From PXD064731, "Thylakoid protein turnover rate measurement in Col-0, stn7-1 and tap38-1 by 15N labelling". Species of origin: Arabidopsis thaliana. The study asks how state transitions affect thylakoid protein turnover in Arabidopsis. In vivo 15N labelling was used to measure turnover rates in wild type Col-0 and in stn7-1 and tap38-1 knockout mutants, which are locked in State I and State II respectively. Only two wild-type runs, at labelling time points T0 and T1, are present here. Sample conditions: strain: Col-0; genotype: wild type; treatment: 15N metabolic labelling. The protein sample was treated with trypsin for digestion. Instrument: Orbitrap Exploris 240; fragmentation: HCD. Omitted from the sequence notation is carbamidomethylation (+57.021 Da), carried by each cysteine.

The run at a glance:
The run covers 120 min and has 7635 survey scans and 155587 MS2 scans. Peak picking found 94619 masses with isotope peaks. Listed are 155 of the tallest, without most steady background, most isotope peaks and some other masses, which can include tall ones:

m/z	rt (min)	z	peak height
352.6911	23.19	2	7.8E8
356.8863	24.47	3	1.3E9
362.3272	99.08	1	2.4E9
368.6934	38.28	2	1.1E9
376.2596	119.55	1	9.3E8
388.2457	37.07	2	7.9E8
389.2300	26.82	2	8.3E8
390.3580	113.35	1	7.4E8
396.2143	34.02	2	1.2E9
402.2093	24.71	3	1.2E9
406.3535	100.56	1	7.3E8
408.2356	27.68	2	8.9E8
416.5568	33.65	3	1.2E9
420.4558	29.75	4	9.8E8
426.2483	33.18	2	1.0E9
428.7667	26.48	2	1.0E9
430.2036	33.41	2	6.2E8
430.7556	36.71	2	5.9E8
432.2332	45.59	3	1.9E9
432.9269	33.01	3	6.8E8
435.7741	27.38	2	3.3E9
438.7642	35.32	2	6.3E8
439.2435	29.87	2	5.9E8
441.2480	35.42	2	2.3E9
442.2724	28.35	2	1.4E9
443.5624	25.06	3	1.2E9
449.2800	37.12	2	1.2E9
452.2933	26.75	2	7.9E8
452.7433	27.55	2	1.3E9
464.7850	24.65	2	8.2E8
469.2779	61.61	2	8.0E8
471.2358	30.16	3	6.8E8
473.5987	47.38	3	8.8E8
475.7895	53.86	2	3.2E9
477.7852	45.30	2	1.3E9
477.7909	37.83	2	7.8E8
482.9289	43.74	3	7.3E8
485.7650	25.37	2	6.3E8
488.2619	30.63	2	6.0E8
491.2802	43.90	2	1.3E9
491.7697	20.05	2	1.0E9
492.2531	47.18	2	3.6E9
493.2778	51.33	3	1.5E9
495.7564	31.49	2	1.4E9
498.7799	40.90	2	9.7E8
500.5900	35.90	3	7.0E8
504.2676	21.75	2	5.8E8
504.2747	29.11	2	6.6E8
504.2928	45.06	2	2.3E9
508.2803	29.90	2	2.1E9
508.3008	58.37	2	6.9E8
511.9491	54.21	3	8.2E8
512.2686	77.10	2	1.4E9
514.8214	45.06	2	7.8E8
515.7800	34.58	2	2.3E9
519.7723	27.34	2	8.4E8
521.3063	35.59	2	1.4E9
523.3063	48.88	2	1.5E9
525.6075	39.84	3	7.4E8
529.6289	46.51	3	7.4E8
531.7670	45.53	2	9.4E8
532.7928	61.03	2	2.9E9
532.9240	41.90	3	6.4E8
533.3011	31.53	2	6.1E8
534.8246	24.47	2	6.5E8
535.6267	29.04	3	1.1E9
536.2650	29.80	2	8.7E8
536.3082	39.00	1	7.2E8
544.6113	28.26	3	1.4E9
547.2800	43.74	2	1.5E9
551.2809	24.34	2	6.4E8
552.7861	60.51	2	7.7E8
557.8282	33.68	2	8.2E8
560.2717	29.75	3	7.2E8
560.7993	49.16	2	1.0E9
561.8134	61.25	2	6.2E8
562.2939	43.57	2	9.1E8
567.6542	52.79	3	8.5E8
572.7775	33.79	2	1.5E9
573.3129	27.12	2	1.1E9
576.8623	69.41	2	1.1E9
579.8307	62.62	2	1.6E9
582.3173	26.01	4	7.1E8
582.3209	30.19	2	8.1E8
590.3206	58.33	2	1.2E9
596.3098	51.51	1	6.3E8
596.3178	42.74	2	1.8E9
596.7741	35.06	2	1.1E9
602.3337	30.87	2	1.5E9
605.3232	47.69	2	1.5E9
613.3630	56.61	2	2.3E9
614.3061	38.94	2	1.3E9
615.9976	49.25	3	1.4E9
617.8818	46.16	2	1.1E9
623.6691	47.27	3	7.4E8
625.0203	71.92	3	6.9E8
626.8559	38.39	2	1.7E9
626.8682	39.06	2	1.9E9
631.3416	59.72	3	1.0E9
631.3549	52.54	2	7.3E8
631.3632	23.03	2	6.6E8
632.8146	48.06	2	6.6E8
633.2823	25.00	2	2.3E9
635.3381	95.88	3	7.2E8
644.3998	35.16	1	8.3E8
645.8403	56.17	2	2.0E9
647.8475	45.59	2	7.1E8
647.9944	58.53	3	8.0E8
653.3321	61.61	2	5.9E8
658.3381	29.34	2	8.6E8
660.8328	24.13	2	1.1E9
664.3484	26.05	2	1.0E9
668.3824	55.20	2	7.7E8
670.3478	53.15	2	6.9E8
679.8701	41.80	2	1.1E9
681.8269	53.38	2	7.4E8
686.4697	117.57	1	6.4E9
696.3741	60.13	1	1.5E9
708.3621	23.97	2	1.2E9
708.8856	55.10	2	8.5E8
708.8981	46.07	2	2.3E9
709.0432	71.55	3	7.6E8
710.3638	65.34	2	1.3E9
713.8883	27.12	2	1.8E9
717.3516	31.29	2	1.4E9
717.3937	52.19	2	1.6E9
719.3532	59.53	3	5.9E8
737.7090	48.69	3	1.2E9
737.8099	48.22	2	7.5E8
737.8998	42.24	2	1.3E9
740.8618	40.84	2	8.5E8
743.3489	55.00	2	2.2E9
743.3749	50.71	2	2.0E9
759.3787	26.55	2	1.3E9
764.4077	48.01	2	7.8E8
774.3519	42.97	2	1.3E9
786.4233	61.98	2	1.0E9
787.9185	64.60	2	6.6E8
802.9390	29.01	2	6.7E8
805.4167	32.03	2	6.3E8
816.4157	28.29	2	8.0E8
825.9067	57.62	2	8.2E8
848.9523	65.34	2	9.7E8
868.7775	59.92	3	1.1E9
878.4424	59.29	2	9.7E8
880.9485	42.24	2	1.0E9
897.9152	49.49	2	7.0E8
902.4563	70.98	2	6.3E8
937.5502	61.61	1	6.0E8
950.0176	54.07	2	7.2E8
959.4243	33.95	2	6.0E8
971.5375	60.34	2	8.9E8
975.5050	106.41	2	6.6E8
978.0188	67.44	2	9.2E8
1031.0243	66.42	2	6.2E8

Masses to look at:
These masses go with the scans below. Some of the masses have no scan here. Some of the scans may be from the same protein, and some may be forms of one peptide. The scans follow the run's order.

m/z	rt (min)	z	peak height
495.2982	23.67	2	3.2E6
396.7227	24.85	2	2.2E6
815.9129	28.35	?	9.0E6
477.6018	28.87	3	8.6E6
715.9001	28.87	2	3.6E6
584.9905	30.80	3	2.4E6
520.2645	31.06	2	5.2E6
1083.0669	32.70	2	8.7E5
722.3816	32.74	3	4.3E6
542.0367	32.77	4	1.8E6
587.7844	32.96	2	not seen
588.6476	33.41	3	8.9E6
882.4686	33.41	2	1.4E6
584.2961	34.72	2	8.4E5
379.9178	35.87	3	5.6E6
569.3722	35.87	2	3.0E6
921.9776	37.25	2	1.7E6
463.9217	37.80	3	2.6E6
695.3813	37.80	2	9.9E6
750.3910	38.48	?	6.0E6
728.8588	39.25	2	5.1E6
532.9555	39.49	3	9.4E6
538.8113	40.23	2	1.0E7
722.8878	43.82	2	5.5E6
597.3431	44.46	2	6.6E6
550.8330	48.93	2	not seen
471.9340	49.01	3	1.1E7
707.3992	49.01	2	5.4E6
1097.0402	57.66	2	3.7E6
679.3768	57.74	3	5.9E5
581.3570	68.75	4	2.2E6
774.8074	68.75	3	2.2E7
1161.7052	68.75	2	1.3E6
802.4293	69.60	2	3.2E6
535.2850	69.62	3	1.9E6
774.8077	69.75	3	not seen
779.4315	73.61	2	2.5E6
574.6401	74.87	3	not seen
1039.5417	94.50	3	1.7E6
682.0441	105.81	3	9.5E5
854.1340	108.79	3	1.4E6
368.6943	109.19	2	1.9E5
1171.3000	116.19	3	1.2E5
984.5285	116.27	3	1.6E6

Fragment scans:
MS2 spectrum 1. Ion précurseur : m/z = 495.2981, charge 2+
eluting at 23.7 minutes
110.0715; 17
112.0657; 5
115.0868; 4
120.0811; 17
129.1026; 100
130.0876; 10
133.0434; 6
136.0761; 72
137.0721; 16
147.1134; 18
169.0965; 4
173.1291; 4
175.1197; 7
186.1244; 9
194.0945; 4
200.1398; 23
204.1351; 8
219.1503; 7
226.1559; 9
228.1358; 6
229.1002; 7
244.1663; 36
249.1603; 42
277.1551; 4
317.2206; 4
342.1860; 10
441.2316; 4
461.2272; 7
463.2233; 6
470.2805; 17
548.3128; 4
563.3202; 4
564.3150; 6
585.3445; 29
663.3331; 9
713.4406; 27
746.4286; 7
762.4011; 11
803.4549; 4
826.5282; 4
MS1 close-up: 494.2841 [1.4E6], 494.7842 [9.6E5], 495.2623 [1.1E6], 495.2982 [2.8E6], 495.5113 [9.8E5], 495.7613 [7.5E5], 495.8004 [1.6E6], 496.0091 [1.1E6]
Labelled peaks:
- 147.11: y1
- 244.17: y2
- 585.34: y5
- 713.44: y6
- 826.53: y7
- 277.16: b2
- 746.43: b6
- 129.10: y1-H2O
- 130.09: y1-NH3
- 226.16: y2-H2O
- 470.28: y4-H2O
- 249.16: a2
- 229.10: internal PM
- 342.19: internal PML
- 136.08: immonium Y
Interpretation: YIKPMLPK
Confidence: 99%
From: Magnesium-chelatase subunit ChlD, chloroplastic (CHLD, Q9SJE1)

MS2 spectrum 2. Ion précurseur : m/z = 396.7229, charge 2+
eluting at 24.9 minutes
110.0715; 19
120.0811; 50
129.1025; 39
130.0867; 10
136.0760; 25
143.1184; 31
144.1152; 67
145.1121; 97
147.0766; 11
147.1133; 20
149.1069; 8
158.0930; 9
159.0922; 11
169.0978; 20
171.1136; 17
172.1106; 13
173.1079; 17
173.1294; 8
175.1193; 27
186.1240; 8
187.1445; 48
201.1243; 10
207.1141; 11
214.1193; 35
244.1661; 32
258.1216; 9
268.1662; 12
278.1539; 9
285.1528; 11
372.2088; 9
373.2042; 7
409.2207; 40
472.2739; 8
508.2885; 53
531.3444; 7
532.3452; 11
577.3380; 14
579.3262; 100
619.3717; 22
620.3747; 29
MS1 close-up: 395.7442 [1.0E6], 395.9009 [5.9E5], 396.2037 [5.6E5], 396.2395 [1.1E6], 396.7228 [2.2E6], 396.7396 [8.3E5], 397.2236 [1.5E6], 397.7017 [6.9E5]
Labelled peaks:
- 175.12: y1
- 409.22: y3
- 508.29: y4
- 579.33: y5
- 214.12: b3
- 285.15: b4
- 158.09: y1-NH3
- 186.12: a3
- 120.08: immonium F
Interpretation: GGVAVSFR
Confidence: 99%
From: Rubisco accumulation factor 1.2, chloroplastic (RAF1.2, Q9SR19)

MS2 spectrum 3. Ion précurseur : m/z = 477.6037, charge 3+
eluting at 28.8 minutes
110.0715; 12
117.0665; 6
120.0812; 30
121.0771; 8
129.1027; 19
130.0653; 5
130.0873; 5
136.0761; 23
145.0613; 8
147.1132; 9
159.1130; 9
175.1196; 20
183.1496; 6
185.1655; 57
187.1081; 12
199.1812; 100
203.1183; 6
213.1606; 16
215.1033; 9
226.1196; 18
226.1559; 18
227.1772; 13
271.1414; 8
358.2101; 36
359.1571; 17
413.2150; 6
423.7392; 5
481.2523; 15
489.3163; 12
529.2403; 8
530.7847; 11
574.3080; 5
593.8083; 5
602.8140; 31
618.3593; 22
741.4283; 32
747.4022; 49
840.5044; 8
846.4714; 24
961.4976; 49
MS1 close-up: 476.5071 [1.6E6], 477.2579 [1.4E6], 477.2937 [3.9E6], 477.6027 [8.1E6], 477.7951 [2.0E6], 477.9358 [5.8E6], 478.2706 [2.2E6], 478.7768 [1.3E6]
Labelled peaks:
- 175.12: y1
- 489.32: y4
- 618.36: y5
- 747.40: y6
- 846.47: y7
- 423.74: y7^2
- 961.50: y8
- 481.25: y8^2
- 530.78: y9^2
- 574.31: y10^2
- 602.81: y11^2
- 227.18: b2
- 593.81: y11-H2O^2
- 199.18: a2
- 117.07: internal GS-CO
- 145.06: internal GS
- 159.11: internal SV-CO
- 187.11: internal SV
- 215.10: internal VD
- 359.16: internal GSVD
Interpretation: LIGSVDVEESVKR
Confidence: 99%
From: Magnesium-chelatase subunit ChlD, chloroplastic (CHLD, Q9SJE1)

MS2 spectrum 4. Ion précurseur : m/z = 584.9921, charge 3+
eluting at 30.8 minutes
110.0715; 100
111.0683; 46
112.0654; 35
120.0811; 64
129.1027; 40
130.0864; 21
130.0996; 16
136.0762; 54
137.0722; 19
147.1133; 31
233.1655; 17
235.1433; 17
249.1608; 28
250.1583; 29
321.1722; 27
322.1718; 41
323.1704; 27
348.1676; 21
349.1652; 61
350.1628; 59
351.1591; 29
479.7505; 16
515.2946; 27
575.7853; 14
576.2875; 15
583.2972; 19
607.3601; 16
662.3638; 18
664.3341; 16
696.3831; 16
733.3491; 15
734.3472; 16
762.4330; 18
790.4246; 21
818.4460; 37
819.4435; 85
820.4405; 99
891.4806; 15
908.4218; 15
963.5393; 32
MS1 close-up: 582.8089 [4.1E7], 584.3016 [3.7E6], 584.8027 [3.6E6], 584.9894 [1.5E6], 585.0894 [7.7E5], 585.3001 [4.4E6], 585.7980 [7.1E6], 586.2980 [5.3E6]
Labelled peaks:
- 583.30: y5
- 696.38: y6
- 963.54: y9
- 515.29: b5
- 662.36: b6
- 790.42: b7
- 323.17: b6-NH3^2
- 762.43: a7
- 110.07: immonium H
- 120.08: immonium F
Interpretation: RGTTVFQPGLLAEAHR
Confidence: 90%
From: Magnesium-chelatase subunit ChlD, chloroplastic (CHLD, Q9SJE1)

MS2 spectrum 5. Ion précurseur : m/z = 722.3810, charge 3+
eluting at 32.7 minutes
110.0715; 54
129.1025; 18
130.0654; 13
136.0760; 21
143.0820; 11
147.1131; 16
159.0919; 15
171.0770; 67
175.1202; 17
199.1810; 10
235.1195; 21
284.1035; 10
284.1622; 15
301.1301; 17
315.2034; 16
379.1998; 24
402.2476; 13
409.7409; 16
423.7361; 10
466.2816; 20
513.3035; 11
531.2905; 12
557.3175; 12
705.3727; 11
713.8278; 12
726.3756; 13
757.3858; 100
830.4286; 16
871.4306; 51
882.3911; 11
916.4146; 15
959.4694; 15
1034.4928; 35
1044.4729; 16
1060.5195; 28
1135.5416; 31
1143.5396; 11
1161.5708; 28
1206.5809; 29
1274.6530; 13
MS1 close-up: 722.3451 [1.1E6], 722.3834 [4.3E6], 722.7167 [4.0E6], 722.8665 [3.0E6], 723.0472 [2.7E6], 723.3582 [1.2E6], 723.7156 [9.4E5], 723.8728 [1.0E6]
Labelled peaks:
- 175.12: y1
- 402.25: y4
- 531.29: y5
- 757.39: y7
- 379.20: y7^2
- 871.43: y8
- 1034.49: y9
- 1135.54: y10
- 1206.58: y11
- 235.12: b2
- 423.74: b7^2
- 557.32: b10-H2O^2
- 110.07: immonium H
- 136.08: immonium Y
Interpretation: HPCKPLLIATYNPEEGAVR
Confidence: 99%
From: Magnesium-chelatase subunit ChlD, chloroplastic (CHLD, Q9SJE1)

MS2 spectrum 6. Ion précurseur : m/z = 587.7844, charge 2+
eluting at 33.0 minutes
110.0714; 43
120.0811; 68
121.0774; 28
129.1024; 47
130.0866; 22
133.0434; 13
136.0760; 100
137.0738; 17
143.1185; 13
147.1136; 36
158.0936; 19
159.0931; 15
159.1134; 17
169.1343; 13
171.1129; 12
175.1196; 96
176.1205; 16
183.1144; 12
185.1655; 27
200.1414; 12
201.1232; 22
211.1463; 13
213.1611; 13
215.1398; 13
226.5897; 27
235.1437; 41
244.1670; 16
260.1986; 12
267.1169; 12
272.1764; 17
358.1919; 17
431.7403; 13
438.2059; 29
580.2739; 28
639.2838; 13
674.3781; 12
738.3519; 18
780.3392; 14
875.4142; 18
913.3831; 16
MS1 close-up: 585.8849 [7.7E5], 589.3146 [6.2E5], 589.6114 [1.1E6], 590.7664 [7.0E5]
Labelled peaks:
- 175.12: y1
- 639.28: y5
- 875.41: y7
- 438.21: y7^2
- 738.35: b6
- 158.09: y1-NH3
- 272.18: a2
- 110.07: immonium H
- 120.08: immonium F
- 159.09: immonium W
- 176.12: y1+i
Interpretation: WIHVDSFDR
Confidence: 95%
From: Probable prolyl 4-hydroxylase 4 (P4H4, Q8LAN3)

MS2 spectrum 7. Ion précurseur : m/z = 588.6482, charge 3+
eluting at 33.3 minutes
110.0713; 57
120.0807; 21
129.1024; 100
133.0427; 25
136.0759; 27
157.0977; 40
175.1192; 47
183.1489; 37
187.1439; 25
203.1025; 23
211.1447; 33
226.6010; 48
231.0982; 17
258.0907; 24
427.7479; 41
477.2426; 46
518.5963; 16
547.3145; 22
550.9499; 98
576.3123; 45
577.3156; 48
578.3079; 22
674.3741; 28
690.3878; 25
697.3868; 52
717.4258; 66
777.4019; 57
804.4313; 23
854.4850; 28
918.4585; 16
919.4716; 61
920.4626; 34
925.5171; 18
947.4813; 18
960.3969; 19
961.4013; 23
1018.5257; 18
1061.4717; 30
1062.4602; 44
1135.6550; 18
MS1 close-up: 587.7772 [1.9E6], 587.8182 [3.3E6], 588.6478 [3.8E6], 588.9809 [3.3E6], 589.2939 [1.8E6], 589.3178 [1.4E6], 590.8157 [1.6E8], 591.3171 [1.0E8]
Labelled peaks:
- 175.12: y1
- 547.31: y5
- 717.43: y7
- 854.49: y8
- 427.75: y8^2
- 925.52: y9
- 1135.66: y11
- 697.39: y15^2
- 777.40: y16^2
- 550.95: y17^3
- 211.14: b2
- 183.15: a2
- 110.07: immonium H
- 133.04: immonium C(cam)
Interpretation: LPCGGGSPLAHGLTTAVR
Confidence: 90%
From: Magnesium-chelatase subunit ChlD, chloroplastic (CHLD, Q9SJE1)

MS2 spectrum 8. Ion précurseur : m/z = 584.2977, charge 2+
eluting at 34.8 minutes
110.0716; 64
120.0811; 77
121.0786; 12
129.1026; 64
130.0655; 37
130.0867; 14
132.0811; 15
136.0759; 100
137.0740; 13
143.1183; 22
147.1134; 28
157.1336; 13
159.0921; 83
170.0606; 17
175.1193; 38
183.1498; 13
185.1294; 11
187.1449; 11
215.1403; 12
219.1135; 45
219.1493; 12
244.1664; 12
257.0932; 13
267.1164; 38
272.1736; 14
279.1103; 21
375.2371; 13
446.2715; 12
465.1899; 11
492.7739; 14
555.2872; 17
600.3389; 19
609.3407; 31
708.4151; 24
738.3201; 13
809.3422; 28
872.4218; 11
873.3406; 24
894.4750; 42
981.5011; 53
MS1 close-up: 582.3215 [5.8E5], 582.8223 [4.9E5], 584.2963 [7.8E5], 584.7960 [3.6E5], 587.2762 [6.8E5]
Labelled peaks:
- 175.12: y1
- 375.24: y3
- 446.27: y4
- 609.34: y5
- 708.42: y6
- 894.48: y8
- 981.50: y9
- 136.08: immonium Y
- 159.09: immonium W
Interpretation: WSGEVYASIR
Confidence: 99%
From: Enoyl-CoA delta isomerase 2, peroxisomal (ECI2, O23299)

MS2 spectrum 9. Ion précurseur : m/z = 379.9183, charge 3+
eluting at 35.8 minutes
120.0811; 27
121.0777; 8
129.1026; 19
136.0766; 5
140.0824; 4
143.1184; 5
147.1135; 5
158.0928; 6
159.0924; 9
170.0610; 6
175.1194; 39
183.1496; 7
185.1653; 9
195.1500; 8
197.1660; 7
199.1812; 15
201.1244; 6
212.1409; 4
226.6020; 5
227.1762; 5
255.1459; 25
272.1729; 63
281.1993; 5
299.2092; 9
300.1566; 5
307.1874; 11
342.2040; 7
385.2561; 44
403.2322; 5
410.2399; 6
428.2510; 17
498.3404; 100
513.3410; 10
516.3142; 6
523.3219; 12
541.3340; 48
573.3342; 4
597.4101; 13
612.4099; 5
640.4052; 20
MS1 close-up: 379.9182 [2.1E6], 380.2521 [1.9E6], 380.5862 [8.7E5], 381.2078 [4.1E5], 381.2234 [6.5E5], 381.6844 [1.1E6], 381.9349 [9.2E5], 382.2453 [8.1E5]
Labelled peaks:
- 175.12: y1
- 272.17: y2
- 385.26: y3
- 498.34: y4
- 597.41: y5
- 299.21: b3
- 428.25: b4
- 541.33: b5
- 640.41: b6
- 158.09: y1-NH3
- 255.15: y2-NH3
- 281.20: b3-H2O
- 410.24: b4-H2O
- 523.32: b5-H2O
- 513.34: a5
- 612.41: a6
- 199.18: internal IL-CO
- 227.18: internal IL
- 300.16: internal AVE
- 342.20: internal VEL
Interpretation: KAVELVILPR
Confidence: 99%
From: Magnesium-chelatase subunit ChlD, chloroplastic (CHLD, Q9SJE1)

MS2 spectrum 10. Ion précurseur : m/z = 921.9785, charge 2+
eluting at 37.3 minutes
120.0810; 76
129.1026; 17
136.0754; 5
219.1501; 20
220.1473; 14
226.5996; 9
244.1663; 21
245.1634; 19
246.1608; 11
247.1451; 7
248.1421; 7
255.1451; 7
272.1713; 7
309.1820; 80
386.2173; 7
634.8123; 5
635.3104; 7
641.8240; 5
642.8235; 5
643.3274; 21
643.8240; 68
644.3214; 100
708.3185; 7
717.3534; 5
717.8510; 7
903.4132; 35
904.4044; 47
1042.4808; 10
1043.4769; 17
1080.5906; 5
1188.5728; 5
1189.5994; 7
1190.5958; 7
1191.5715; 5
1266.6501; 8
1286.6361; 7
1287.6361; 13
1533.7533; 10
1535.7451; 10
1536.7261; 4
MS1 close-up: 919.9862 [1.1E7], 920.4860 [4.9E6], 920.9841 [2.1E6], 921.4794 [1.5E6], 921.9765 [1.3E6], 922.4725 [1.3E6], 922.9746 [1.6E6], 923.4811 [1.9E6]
Labelled peaks: none
Interpretation: unidentified

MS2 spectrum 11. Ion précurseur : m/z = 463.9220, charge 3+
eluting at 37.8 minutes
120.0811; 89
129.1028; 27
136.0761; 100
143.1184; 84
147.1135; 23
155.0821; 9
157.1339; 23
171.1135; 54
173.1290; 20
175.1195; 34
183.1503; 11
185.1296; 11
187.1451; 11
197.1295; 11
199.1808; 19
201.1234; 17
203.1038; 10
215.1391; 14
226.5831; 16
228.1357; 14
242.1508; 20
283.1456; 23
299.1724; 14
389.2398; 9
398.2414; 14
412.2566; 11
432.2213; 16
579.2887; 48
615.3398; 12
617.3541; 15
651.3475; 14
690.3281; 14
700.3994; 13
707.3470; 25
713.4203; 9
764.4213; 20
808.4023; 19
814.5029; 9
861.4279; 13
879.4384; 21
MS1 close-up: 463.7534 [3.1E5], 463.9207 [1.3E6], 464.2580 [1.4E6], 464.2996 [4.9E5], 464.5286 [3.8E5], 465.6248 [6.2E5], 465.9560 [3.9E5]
Labelled peaks:
- 175.12: y1
- 432.22: y3
- 579.29: y4
- 707.35: y5
- 808.40: y6
- 879.44: y7
- 171.11: b2
- 242.15: b3
- 398.24: b5
- 690.33: y5-NH3
- 861.43: y7-H2O
- 143.12: a2
- 157.13: internal IA-CO
- 185.13: internal IA
- 228.14: internal AVG
- 299.17: internal AAVG
- 120.08: immonium F
Interpretation: VAAVGIATQFQER
Confidence: 99%
From: Magnesium-chelatase subunit ChlD, chloroplastic (CHLD, Q9SJE1)

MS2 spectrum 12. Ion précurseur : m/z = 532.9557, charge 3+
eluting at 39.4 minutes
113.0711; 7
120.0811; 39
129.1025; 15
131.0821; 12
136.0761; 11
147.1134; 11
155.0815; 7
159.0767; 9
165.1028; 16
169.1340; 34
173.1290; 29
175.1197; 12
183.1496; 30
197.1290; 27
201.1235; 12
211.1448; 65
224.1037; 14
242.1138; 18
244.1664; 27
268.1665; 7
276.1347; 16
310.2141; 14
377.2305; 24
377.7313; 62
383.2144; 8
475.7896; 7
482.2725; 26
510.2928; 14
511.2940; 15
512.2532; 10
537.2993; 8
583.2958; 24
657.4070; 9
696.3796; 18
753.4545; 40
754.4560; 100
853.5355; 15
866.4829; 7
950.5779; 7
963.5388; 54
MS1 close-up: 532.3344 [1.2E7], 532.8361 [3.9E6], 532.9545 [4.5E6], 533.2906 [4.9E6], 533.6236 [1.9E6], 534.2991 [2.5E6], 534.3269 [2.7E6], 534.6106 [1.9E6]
Against scan 4, the neutral mass is about 156.11 Da lighter. Recurring here: scan 4's y5, y6 and y9.
Labelled peaks:
- 175.12: y1
- 383.21: y3
- 512.25: y4
- 583.30: y5
- 696.38: y6
- 866.48: y8
- 963.54: y9
- 482.27: y9^2
- 159.08: b2
- 537.30: y10-H2O^2
- 242.11: b3-H2O
- 131.08: a2
- 268.17: internal PGL
- 120.08: immonium F
Interpretation: GTTVFQPGLLAEAHR
Confidence: 99%
From: Magnesium-chelatase subunit ChlD, chloroplastic (CHLD, Q9SJE1)

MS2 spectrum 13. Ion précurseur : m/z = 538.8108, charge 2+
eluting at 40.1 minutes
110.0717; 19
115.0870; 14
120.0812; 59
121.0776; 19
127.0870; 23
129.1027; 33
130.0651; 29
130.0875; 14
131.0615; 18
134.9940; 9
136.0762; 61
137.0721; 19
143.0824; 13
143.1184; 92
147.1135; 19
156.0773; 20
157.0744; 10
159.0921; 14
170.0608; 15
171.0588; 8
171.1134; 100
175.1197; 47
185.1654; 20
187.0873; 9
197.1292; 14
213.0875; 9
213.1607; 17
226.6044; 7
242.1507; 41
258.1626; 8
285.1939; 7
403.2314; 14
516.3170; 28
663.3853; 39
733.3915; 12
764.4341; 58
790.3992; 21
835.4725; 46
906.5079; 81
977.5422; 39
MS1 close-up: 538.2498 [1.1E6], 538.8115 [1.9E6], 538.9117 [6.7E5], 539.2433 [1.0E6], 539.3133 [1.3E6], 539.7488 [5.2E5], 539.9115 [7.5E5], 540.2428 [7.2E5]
Labelled peaks:
- 175.12: y1
- 403.23: y3
- 516.32: y4
- 663.39: y5
- 764.43: y6
- 835.47: y7
- 906.51: y8
- 977.54: y9
- 171.11: b2
- 242.15: b3
- 143.12: a2
- 115.09: internal AA-CO
- 143.08: internal AA
- 120.08: immonium F
Interpretation: VAAATFIIDR
Confidence: 99%
From: Rubisco accumulation factor 1.2, chloroplastic (RAF1.2, Q9SR19)

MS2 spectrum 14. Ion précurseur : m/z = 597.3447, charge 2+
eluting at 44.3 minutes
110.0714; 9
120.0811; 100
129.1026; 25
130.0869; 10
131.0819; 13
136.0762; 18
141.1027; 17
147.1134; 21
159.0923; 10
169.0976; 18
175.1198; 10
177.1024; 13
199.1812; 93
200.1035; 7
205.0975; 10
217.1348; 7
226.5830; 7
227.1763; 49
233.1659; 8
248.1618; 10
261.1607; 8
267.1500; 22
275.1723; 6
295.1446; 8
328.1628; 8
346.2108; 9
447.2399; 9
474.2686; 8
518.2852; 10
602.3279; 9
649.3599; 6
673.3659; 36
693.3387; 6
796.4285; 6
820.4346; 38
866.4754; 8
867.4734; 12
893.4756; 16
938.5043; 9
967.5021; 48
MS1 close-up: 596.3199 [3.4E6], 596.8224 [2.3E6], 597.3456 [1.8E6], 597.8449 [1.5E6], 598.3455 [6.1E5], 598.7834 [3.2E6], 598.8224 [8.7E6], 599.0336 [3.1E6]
Labelled peaks:
- 147.11: y1
- 275.17: y2
- 346.21: y3
- 474.27: y4
- 602.33: y5
- 673.37: y6
- 820.43: y7
- 967.50: y8
- 227.18: b2
- 129.10: y1-H2O
- 130.09: y1-NH3
- 199.18: a2
- 200.10: internal AQ
- 233.17: internal LF-CO
- 261.16: internal LF
- 267.15: internal FF-CO
- 295.14: internal FF
- 328.16: internal AQQ
- 120.08: immonium F
Interpretation: LLFFAQQAQK
Confidence: 99%
From: Magnesium-chelatase subunit ChlD, chloroplastic (CHLD, Q9SJE1)

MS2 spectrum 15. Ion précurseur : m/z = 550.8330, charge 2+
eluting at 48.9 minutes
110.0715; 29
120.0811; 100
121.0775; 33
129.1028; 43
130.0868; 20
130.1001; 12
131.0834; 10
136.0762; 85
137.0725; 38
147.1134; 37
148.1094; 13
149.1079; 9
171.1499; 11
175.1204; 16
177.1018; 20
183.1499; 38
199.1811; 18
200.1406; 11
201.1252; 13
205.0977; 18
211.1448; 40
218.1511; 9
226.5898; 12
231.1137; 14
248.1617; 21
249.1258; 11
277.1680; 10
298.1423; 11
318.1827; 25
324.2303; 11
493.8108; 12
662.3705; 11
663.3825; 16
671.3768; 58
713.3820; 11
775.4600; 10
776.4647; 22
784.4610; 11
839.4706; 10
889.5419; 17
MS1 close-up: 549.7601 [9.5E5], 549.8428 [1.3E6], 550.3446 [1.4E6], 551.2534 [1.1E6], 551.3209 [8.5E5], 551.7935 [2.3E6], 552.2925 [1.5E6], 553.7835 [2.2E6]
Labelled peaks: none
Interpretation: unknown

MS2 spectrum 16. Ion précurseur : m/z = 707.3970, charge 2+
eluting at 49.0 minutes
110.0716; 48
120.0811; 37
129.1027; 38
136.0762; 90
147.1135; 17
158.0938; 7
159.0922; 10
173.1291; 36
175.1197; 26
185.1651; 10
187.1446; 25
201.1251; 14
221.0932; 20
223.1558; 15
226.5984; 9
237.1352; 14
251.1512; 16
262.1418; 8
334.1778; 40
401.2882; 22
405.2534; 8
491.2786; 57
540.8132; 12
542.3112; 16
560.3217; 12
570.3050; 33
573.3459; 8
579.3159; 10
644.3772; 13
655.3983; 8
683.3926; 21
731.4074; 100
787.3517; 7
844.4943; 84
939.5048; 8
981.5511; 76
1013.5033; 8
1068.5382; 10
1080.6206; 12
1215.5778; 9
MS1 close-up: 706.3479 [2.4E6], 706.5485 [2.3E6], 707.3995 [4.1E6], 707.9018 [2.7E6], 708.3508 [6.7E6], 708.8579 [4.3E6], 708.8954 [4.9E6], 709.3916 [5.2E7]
Labelled peaks:
- 175.12: y1
- 401.29: y3
- 644.38: y6
- 731.41: y7
- 844.49: y8
- 981.55: y9
- 491.28: y9^2
- 1080.62: y10
- 540.81: y10^2
- 221.09: b2
- 334.18: b3
- 570.31: b5
- 683.39: b6
- 1013.50: b10
- 158.09: y1-NH3
- 542.31: a5
- 655.40: a6
- 173.13: internal IS-CO
- 201.13: internal IS
- 223.16: internal HI-CO
- 237.14: internal VH
- 251.15: internal HI
- 110.07: immonium H
- 136.08: immonium Y
Interpretation: YGLVHISAGDLLR
Confidence: 99%
From: Adenylate kinase 2, chloroplastic (At5g47840, Q9FIJ7)

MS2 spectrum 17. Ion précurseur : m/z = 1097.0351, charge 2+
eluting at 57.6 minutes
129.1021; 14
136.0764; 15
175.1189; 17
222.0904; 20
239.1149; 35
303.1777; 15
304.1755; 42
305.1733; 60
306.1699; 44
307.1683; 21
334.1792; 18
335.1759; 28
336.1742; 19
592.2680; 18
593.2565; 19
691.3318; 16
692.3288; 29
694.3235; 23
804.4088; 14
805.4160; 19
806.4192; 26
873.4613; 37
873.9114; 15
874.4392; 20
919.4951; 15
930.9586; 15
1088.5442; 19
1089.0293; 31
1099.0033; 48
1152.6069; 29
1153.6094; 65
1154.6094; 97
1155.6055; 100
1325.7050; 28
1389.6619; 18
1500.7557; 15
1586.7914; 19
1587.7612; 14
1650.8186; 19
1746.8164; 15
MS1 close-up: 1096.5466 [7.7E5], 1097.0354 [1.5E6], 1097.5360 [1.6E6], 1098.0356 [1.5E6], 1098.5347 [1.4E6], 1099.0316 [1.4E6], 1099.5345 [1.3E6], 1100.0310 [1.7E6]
Labelled peaks:
- 239.11: b2
- 694.32: b6
- 129.10: y1-H2O
- 136.08: immonium Y
Interpretation: THNQNVSDVLSMYDDITIK
Confidence: 60%
From: Adenylate kinase 2, chloroplastic (At5g47840, Q9FIJ7), if the peptide is right

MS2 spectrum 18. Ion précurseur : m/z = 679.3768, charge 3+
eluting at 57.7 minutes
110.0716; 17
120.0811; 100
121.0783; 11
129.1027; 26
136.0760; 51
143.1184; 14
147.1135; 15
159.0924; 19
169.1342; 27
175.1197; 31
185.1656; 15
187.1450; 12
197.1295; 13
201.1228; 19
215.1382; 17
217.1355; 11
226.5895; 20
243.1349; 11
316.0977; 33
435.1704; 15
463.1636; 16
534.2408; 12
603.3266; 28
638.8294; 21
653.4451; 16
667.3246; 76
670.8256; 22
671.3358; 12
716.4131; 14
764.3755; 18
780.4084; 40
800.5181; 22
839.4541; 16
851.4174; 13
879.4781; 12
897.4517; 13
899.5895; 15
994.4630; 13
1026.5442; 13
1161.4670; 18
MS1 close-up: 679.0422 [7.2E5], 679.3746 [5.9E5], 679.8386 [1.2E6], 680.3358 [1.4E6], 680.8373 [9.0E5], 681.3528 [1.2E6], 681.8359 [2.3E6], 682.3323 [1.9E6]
Labelled peaks:
- 175.12: y1
- 764.38: y7
- 851.42: y8
- 653.45: b7
- 800.52: b8
- 899.59: b9
- 120.08: b3-H2O^2
Interpretation: KAGALVIFVVDASGSM(ox)ALNR as its M+1 isotope
Confidence: 90%
From: Magnesium-chelatase subunit ChlD, chloroplastic (CHLD, Q9SJE1)

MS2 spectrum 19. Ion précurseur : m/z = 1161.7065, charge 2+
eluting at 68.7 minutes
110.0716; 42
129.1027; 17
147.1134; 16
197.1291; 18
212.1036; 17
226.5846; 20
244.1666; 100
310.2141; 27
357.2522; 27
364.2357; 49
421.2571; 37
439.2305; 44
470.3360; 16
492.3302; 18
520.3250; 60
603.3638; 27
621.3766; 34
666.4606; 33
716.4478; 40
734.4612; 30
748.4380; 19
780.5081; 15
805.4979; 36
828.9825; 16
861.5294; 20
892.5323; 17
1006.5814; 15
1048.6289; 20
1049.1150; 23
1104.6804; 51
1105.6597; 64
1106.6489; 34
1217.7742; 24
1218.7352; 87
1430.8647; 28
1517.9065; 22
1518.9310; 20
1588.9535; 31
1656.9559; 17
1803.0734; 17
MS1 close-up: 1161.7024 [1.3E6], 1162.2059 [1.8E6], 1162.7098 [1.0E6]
Labelled peaks:
- 147.11: y1
- 244.17: y2
- 357.25: y3
- 470.34: y4
- 666.46: y6
- 780.51: y7
- 1104.68: y10
- 1217.77: y11
- 1430.86: y14
- 1517.91: y15
- 1588.95: y16
- 1803.07: y18
- 1048.63: y21^2
- 364.24: b3
- 421.26: b4
- 520.33: b5
- 621.38: b6
- 734.46: b7
- 805.50: b8
- 892.53: b9
- 1006.58: b11
- 1105.66: b12
- 1218.74: b13
- 1656.96: b17
- 828.98: b17^2
- 129.10: y1-H2O
- 603.36: b6-H2O
- 716.45: b7-H2O
- 492.33: a5
- 197.13: internal PV
- 212.10: internal PN
- 310.21: internal VLP
- 439.23: internal PNIN
- 110.07: immonium H
Interpretation: LLHGVTIASGGVLPNINPVLLPK
Confidence: 99%
From: Probable histone H2A.5 (At5g27670, Q94F49)

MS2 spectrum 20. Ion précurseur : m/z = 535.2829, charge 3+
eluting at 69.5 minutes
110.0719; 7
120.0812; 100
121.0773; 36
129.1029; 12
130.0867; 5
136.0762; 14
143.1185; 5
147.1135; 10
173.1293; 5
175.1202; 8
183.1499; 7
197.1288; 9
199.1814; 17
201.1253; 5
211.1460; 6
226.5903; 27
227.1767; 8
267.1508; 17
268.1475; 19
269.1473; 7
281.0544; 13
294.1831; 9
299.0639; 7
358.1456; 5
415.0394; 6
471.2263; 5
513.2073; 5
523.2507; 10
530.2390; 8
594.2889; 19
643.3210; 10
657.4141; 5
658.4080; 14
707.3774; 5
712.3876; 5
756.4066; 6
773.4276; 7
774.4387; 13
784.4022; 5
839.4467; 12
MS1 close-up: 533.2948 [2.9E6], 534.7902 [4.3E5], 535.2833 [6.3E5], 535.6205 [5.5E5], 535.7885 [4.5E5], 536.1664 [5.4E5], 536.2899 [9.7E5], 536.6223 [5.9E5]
Labelled peaks:
- 147.11: y1
- 294.18: y2
- 523.25: y5
- 594.29: y6
- 707.38: y7
- 227.18: b2
- 784.40: b7
- 129.10: y1-H2O
- 130.09: y1-NH3
- 199.18: a2
- 358.15: internal PME
- 471.23: internal PMEI
- 120.08: immonium F
Interpretation: ILEAPMEIIAGGDFK
Confidence: 99%
From: Rubisco accumulation factor 1.2, chloroplastic (RAF1.2, Q9SR19)

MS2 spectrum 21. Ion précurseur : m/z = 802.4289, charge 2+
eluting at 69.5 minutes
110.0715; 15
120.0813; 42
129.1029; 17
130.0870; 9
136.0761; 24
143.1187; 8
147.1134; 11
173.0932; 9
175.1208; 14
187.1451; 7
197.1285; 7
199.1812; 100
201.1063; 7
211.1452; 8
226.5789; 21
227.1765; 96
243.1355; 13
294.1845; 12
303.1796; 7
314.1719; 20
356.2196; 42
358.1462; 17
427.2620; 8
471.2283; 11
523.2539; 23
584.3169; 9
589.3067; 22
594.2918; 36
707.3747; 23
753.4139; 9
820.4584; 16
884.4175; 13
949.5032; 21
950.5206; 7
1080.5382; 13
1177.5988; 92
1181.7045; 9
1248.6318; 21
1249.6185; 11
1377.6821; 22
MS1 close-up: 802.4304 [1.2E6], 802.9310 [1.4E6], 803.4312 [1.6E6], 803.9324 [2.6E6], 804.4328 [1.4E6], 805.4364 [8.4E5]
Same neutral mass as scan 20, at another charge and at about the same time. Shared peaks include scan 20's b2, y1, y2, y5, y6 and y7.
Labelled peaks:
- 147.11: y1
- 294.18: y2
- 523.25: y5
- 594.29: y6
- 707.37: y7
- 820.46: y8
- 949.50: y9
- 1080.54: y10
- 1177.60: y11
- 589.31: y11^2
- 1248.63: y12
- 1377.68: y13
- 227.18: b2
- 356.22: b3
- 427.26: b4
- 129.10: y1-H2O
- 130.09: y1-NH3
- 199.18: a2
- 243.14: internal LE
- 314.17: internal LEA
- 358.15: internal PME
- 471.23: internal PMEI
- 584.32: internal PMEII
- 120.08: immonium F
Interpretation: ILEAPMEIIAGGDFK
Confidence: 99%
From: Rubisco accumulation factor 1.2, chloroplastic (RAF1.2, Q9SR19)

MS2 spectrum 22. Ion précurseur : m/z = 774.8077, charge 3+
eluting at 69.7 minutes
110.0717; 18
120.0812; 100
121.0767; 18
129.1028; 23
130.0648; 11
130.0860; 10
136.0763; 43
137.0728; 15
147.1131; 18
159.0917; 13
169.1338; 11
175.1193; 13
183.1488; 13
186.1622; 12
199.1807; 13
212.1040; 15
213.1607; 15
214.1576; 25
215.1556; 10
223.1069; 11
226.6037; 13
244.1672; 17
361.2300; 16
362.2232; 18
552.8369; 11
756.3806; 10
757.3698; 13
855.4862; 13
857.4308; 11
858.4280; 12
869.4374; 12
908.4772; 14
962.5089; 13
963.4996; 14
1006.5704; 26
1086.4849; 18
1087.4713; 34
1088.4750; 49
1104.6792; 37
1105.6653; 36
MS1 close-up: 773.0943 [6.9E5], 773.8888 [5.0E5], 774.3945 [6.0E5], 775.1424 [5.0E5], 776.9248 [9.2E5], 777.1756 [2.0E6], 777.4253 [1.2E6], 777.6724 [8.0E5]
The same neutral mass as scan 19, in a different charge state. Shared peaks include that scan's b11, y1, y2 and y10.
Labelled peaks:
- 147.11: y1
- 244.17: y2
- 1104.68: y10
- 1006.57: b11
- 129.10: y1-H2O
- 130.09: y1-NH3
- 199.18: a2
- 110.07: immonium H
Interpretation: LLHGVTIASGGVLPNINPVLLPK
Confidence: 60%
From: Probable histone H2A.5 (At5g27670, Q94F49), if the peptide is right

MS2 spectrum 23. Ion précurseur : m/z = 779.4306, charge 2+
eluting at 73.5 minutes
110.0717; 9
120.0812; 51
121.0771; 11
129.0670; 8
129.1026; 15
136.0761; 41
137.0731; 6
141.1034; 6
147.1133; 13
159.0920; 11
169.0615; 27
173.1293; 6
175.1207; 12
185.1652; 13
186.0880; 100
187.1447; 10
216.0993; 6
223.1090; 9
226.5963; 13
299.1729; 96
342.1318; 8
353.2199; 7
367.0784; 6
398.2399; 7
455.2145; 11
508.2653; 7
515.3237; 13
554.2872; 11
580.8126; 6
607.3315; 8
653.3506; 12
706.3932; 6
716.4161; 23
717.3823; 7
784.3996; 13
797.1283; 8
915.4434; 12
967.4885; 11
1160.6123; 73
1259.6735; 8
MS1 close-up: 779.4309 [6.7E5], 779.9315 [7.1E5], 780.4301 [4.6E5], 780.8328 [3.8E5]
Labelled peaks:
- 147.11: y1
- 508.27: y4
- 607.33: y5
- 706.39: y6
- 1160.61: y10
- 580.81: y10^2
- 1259.67: y11
- 186.09: b2
- 299.17: b3
- 398.24: b4
- 129.10: y1-H2O
- 169.06: b2-NH3
- 342.13: internal PDE
- 455.21: internal PDEI
- 554.29: internal PDEIV
- 653.35: internal PDEIVV
Interpretation: GQLVPDEIVVMMVK
Confidence: 99%
From: Adenylate kinase 2, chloroplastic (At5g47840, Q9FIJ7)

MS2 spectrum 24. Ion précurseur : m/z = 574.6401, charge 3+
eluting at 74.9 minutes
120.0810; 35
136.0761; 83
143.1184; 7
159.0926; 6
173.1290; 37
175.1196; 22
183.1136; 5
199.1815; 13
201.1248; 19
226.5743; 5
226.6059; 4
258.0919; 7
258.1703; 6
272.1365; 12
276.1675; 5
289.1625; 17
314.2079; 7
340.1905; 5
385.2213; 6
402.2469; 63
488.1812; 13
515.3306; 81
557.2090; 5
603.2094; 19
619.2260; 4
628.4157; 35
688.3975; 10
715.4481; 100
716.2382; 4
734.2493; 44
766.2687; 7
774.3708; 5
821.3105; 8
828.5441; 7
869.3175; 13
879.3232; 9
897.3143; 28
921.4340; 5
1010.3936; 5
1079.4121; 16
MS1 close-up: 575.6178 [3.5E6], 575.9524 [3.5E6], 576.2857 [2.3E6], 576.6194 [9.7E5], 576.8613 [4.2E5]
Labelled peaks:
- 175.12: y1
- 276.17: y2
- 688.40: y6
- 201.12: b2
- 183.11: b2-H2O
- 173.13: a2
- 136.08: immonium Y
Interpretation: SLYPELCGILGLETR as its M+1 isotope
Confidence: 50%
From: Enoyl-CoA delta isomerase 2, peroxisomal (ECI2, O23299), if the peptide is right

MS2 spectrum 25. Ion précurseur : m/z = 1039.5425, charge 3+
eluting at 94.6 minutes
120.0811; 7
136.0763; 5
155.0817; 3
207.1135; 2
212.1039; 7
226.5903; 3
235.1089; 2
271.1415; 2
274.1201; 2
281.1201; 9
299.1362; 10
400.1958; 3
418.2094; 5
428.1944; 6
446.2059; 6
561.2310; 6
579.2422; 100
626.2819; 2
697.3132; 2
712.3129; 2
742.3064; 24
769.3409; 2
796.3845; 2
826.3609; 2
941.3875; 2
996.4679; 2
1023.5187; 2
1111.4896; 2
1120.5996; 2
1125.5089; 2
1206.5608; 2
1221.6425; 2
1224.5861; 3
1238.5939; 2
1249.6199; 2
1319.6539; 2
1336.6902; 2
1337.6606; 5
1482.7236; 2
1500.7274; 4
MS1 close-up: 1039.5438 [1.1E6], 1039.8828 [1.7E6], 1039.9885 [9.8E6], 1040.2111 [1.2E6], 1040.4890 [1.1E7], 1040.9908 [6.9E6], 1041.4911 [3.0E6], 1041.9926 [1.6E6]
Labelled peaks:
- 1120.60: y10
- 1221.64: y11
- 1336.69: y12
- 1023.52: b9
- 1249.62: b11
- 1319.65: y12-NH3
- 120.08: immonium F
- 136.08: immonium Y
Interpretation: DSILQSIHEPELISAFDTGGAELLYEIR
Confidence: 60%
From: Rubisco accumulation factor 1.2, chloroplastic (RAF1.2, Q9SR19), if the peptide is right

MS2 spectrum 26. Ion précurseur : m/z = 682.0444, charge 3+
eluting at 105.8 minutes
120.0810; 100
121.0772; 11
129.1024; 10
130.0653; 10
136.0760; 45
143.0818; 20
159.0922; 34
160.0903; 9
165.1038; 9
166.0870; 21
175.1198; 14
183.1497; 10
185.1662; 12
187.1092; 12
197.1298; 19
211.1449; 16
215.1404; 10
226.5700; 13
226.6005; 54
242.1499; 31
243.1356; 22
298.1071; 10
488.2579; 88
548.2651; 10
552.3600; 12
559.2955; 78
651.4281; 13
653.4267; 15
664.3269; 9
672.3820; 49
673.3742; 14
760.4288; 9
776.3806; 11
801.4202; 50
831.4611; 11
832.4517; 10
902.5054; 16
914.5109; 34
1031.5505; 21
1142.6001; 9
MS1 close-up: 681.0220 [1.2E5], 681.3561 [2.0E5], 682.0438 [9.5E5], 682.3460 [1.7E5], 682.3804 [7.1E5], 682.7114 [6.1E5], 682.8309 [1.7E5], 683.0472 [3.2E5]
Labelled peaks:
- 175.12: y1
- 488.26: y5
- 559.30: y6
- 672.38: y7
- 801.42: y8
- 914.51: y9
- 1142.60: y11
- 143.08: b2
- 242.15: b3
- 760.43: b7
- 831.46: b8
- 902.51: b9
- 1031.55: b10
- 215.14: internal LE-CO
- 243.14: internal LE
- 136.08: immonium Y
Interpretation: AAVLEYLAAEVLELAGNAAR
Confidence: 99%
From: Probable histone H2A.5 (At5g27670, Q94F49) (or a close relative)

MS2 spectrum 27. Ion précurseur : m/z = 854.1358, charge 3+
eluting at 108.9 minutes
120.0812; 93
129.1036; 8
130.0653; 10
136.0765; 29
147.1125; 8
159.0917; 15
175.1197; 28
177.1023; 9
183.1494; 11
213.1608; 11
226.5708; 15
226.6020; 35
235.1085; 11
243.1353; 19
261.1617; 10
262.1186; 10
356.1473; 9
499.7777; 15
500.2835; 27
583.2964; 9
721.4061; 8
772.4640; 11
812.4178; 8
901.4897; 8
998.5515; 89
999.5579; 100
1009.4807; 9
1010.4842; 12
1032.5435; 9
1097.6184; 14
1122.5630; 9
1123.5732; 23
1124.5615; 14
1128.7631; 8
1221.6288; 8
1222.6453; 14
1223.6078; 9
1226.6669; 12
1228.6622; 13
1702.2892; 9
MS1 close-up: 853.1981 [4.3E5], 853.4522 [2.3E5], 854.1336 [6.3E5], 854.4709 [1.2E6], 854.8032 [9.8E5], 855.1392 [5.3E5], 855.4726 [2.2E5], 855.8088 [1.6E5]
Labelled peaks:
- 175.12: y1
- 772.46: y6
- 901.49: y7
- 998.55: y8
- 499.78: y8^2
- 1097.62: y9
- 1226.67: y10
- 262.12: b3
- 1009.48: b9
- 1122.56: b10
- 1221.63: b11
- 177.10: a2
- 213.16: internal IV
- 243.14: internal LE
- 261.16: internal LF
- 356.15: internal PEE
- 120.08: immonium F
- 999.56: y8+i
Interpretation: GFGFQPDLFIVLEVPEEILIER
Confidence: 90%
From: Adenylate kinase 2, chloroplastic (At5g47840, Q9FIJ7)

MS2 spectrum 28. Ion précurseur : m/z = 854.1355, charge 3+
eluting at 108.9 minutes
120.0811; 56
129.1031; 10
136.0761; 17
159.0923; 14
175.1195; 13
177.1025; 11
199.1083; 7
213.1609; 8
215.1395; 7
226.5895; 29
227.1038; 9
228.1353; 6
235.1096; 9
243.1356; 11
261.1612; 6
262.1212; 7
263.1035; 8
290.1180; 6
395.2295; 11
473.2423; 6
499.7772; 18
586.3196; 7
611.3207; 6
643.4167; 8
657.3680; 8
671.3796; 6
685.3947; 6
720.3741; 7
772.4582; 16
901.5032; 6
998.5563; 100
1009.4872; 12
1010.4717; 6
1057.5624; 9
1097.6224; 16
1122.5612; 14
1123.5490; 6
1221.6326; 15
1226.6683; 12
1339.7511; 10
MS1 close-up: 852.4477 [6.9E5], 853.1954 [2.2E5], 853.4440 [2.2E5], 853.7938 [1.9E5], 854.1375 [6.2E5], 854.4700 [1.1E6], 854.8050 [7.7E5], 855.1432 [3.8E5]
The same precursor as scan 27 and at about the same time. Recurring here: scan 27's b11, y1, y6, y7, y8, y8^2, y9 and y10.
Labelled peaks:
- 175.12: y1
- 643.42: y5
- 772.46: y6
- 901.50: y7
- 998.56: y8
- 499.78: y8^2
- 1097.62: y9
- 1226.67: y10
- 1339.75: y11
- 262.12: b3
- 1009.49: b9
- 1122.56: b10
- 1221.63: b11
- 177.10: a2
- 199.11: internal PE-CO
- 213.16: internal IV
- 215.14: internal LE-CO
- 227.10: internal PE
- 243.14: internal LE
- 261.16: internal LF
- 473.24: internal PDLF
- 685.39: internal PDLFIV
- 120.08: immonium F
Interpretation: GFGFQPDLFIVLEVPEEILIER
Confidence: 99%
From: Adenylate kinase 2, chloroplastic (At5g47840, Q9FIJ7)

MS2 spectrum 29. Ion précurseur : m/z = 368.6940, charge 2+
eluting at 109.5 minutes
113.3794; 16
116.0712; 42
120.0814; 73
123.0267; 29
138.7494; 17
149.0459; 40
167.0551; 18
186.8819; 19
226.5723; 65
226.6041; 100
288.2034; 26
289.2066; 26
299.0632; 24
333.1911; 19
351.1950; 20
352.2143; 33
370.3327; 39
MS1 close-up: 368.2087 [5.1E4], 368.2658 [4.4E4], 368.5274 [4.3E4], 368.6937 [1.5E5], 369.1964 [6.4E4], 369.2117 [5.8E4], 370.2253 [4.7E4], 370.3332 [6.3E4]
Labelled peaks: none
Interpretation: none found

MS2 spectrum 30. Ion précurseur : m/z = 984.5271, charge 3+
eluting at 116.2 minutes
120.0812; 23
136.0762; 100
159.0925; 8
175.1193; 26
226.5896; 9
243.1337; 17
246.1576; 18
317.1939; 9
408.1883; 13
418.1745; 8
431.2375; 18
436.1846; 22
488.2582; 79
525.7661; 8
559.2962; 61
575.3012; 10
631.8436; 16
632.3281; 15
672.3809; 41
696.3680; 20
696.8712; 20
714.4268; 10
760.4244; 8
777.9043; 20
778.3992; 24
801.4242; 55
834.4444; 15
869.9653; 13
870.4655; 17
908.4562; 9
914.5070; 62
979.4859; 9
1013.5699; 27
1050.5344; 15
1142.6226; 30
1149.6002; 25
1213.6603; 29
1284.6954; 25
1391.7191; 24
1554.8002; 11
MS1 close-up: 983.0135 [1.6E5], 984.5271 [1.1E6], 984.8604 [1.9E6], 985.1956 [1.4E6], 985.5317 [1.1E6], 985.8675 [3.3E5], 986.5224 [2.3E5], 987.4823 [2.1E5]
Relative to scan 26, this peptide measures about 907.45 Da heavier. Shared peaks include scan 26's y1, y5, y6, y7, y8, y9 and y11. Moved by the same mass: scan 26's b2 to 1050.53 (b11 here), b3 to 1149.60 (b12 here).
Labelled peaks:
- 175.12: y1
- 246.16: y2
- 317.19: y3
- 431.24: y4
- 488.26: y5
- 559.30: y6
- 672.38: y7
- 801.42: y8
- 914.51: y9
- 1013.57: y10
- 1142.62: y11
- 1213.66: y12
- 1284.70: y13
- 436.18: b5
- 908.46: b9
- 979.49: b10
- 1050.53: b11
- 1149.60: b12
- 1391.72: b14
- 1554.80: b15
- 418.17: b5-H2O
- 408.19: a5
- 243.13: internal LE
- 136.08: immonium Y
Interpretation: YGSGAPVYLAAVLEYLAAEVLELAGNAAR
Confidence: 99%
From: Probable histone H2A.5 (At5g27670, Q94F49)

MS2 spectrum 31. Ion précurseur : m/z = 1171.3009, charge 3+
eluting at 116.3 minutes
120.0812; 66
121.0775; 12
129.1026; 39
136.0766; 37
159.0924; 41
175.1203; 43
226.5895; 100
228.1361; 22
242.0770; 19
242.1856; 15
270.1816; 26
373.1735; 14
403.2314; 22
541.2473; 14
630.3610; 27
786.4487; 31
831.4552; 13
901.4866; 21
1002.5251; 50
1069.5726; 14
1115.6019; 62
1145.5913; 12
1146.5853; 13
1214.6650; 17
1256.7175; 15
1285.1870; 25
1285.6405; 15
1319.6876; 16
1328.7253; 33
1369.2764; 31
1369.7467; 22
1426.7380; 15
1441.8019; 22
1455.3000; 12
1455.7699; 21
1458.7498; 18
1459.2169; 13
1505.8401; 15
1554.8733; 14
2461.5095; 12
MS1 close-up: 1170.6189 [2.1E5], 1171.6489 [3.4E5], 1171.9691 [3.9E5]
Labelled peaks:
- 175.12: y1
- 403.23: y3
- 630.36: y5
- 786.45: y7
- 901.49: y8
- 1002.53: y9
- 1115.60: y10
- 1214.67: y11
- 1328.73: y12
- 1441.80: y13
- 1554.87: y14
- 270.18: b3
- 129.10: a2
- 242.19: a3
- 228.14: internal IN
- 373.17: internal TDGV
- 136.08: immonium Y
Interpretation: GVLYVDEINLLDEGISNLLLNVLTDGVNIVER
Confidence: 90%
From: Magnesium-chelatase subunit ChlD, chloroplastic (CHLD, Q9SJE1)

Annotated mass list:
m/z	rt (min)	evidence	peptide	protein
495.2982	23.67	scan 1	YIKPMLPK	CHLD
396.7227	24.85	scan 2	GGVAVSFR	RAF1.2
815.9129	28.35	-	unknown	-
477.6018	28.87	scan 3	LIGSVDVEESVKR	CHLD
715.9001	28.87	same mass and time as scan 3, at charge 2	LIGSVDVEESVKR	CHLD
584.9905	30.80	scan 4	RGTTVFQPGLLAEAHR	CHLD
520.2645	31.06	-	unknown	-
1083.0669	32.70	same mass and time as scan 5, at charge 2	HPCKPLLIATYNPEEGAVR	CHLD
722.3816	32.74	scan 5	HPCKPLLIATYNPEEGAVR	CHLD
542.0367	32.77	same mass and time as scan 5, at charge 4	HPCKPLLIATYNPEEGAVR	CHLD
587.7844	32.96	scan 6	WIHVDSFDR	P4H4
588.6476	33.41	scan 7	LPCGGGSPLAHGLTTAVR	CHLD
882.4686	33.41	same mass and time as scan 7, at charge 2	LPCGGGSPLAHGLTTAVR	CHLD
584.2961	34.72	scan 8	WSGEVYASIR	ECI2
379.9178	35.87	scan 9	KAVELVILPR	CHLD
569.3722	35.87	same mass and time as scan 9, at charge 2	KAVELVILPR	CHLD
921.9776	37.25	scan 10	unknown	-
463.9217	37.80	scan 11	VAAVGIATQFQER	CHLD
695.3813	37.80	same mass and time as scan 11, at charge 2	VAAVGIATQFQER	CHLD
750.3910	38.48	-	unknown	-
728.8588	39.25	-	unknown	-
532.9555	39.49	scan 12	GTTVFQPGLLAEAHR	CHLD
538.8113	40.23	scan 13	VAAATFIIDR	RAF1.2
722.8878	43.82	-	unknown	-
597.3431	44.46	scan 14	LLFFAQQAQK	CHLD
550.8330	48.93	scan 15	unknown	-
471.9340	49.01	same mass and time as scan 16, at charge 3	YGLVHISAGDLLR	At5g47840
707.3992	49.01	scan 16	YGLVHISAGDLLR	At5g47840
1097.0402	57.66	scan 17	THNQNVSDVLSMYDDITIK (uncertain)	At5g47840, if the peptide is right
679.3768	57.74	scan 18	KAGALVIFVVDASGSM(ox)ALNR as its M+1 isotope	CHLD
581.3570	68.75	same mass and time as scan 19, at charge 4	LLHGVTIASGGVLPNINPVLLPK	At5g27670
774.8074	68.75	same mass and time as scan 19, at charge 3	LLHGVTIASGGVLPNINPVLLPK	At5g27670
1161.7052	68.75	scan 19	LLHGVTIASGGVLPNINPVLLPK	At5g27670
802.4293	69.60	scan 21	ILEAPMEIIAGGDFK	RAF1.2
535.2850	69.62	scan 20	ILEAPMEIIAGGDFK	RAF1.2
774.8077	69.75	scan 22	LLHGVTIASGGVLPNINPVLLPK (uncertain)	At5g27670, if the peptide is right
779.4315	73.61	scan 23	GQLVPDEIVVMMVK	At5g47840
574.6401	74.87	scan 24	SLYPELCGILGLETR as its M+1 isotope (uncertain)	ECI2, if the peptide is right
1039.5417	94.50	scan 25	DSILQSIHEPELISAFDTGGAELLYEIR (uncertain)	RAF1.2, if the peptide is right
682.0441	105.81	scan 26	AAVLEYLAAEVLELAGNAAR	At5g27670 (or a close relative)
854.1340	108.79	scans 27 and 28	GFGFQPDLFIVLEVPEEILIER	At5g47840
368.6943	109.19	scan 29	unknown	-
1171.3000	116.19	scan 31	GVLYVDEINLLDEGISNLLLNVLTDGVNIVER	CHLD
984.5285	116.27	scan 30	YGSGAPVYLAAVLEYLAAEVLELAGNAAR	At5g27670

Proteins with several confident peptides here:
- Scans 1, 3, 4, 5, 7, 9, 11, 12, 14, 18 and 31: 11 peptides of Magnesium-chelatase subunit ChlD, chloroplastic (CHLD, Q9SJE1). These scans cover residues 189-248, 255-273, 296-308, 388-397, 470-479, 499-506, 554-573 and 625-642 of its 760 residues.
- Scans 2, 13, 20 and 21: 3 peptides of Rubisco accumulation factor 1.2, chloroplastic (RAF1.2, Q9SR19). These scans cover residues 175-184, 319-333 and 359-366 of its 449 residues. Scan 25 may belong here too.
- Scans 16, 23, 27 and 28: 3 peptides of Adenylate kinase 2, chloroplastic (At5g47840, Q9FIJ7). These scans cover residues 88-100, 120-133 and 163-184 of its 283 residues. Scan 17 may belong here too.
- Scans 19, 26 and 30: 3 peptides of Probable histone H2A.5 (At5g27670, Q94F49). These scans cover residues 54-82 and 107-129 of its 150 residues. 1 of the peptides could also come from a close relative. Scan 22 may belong here too.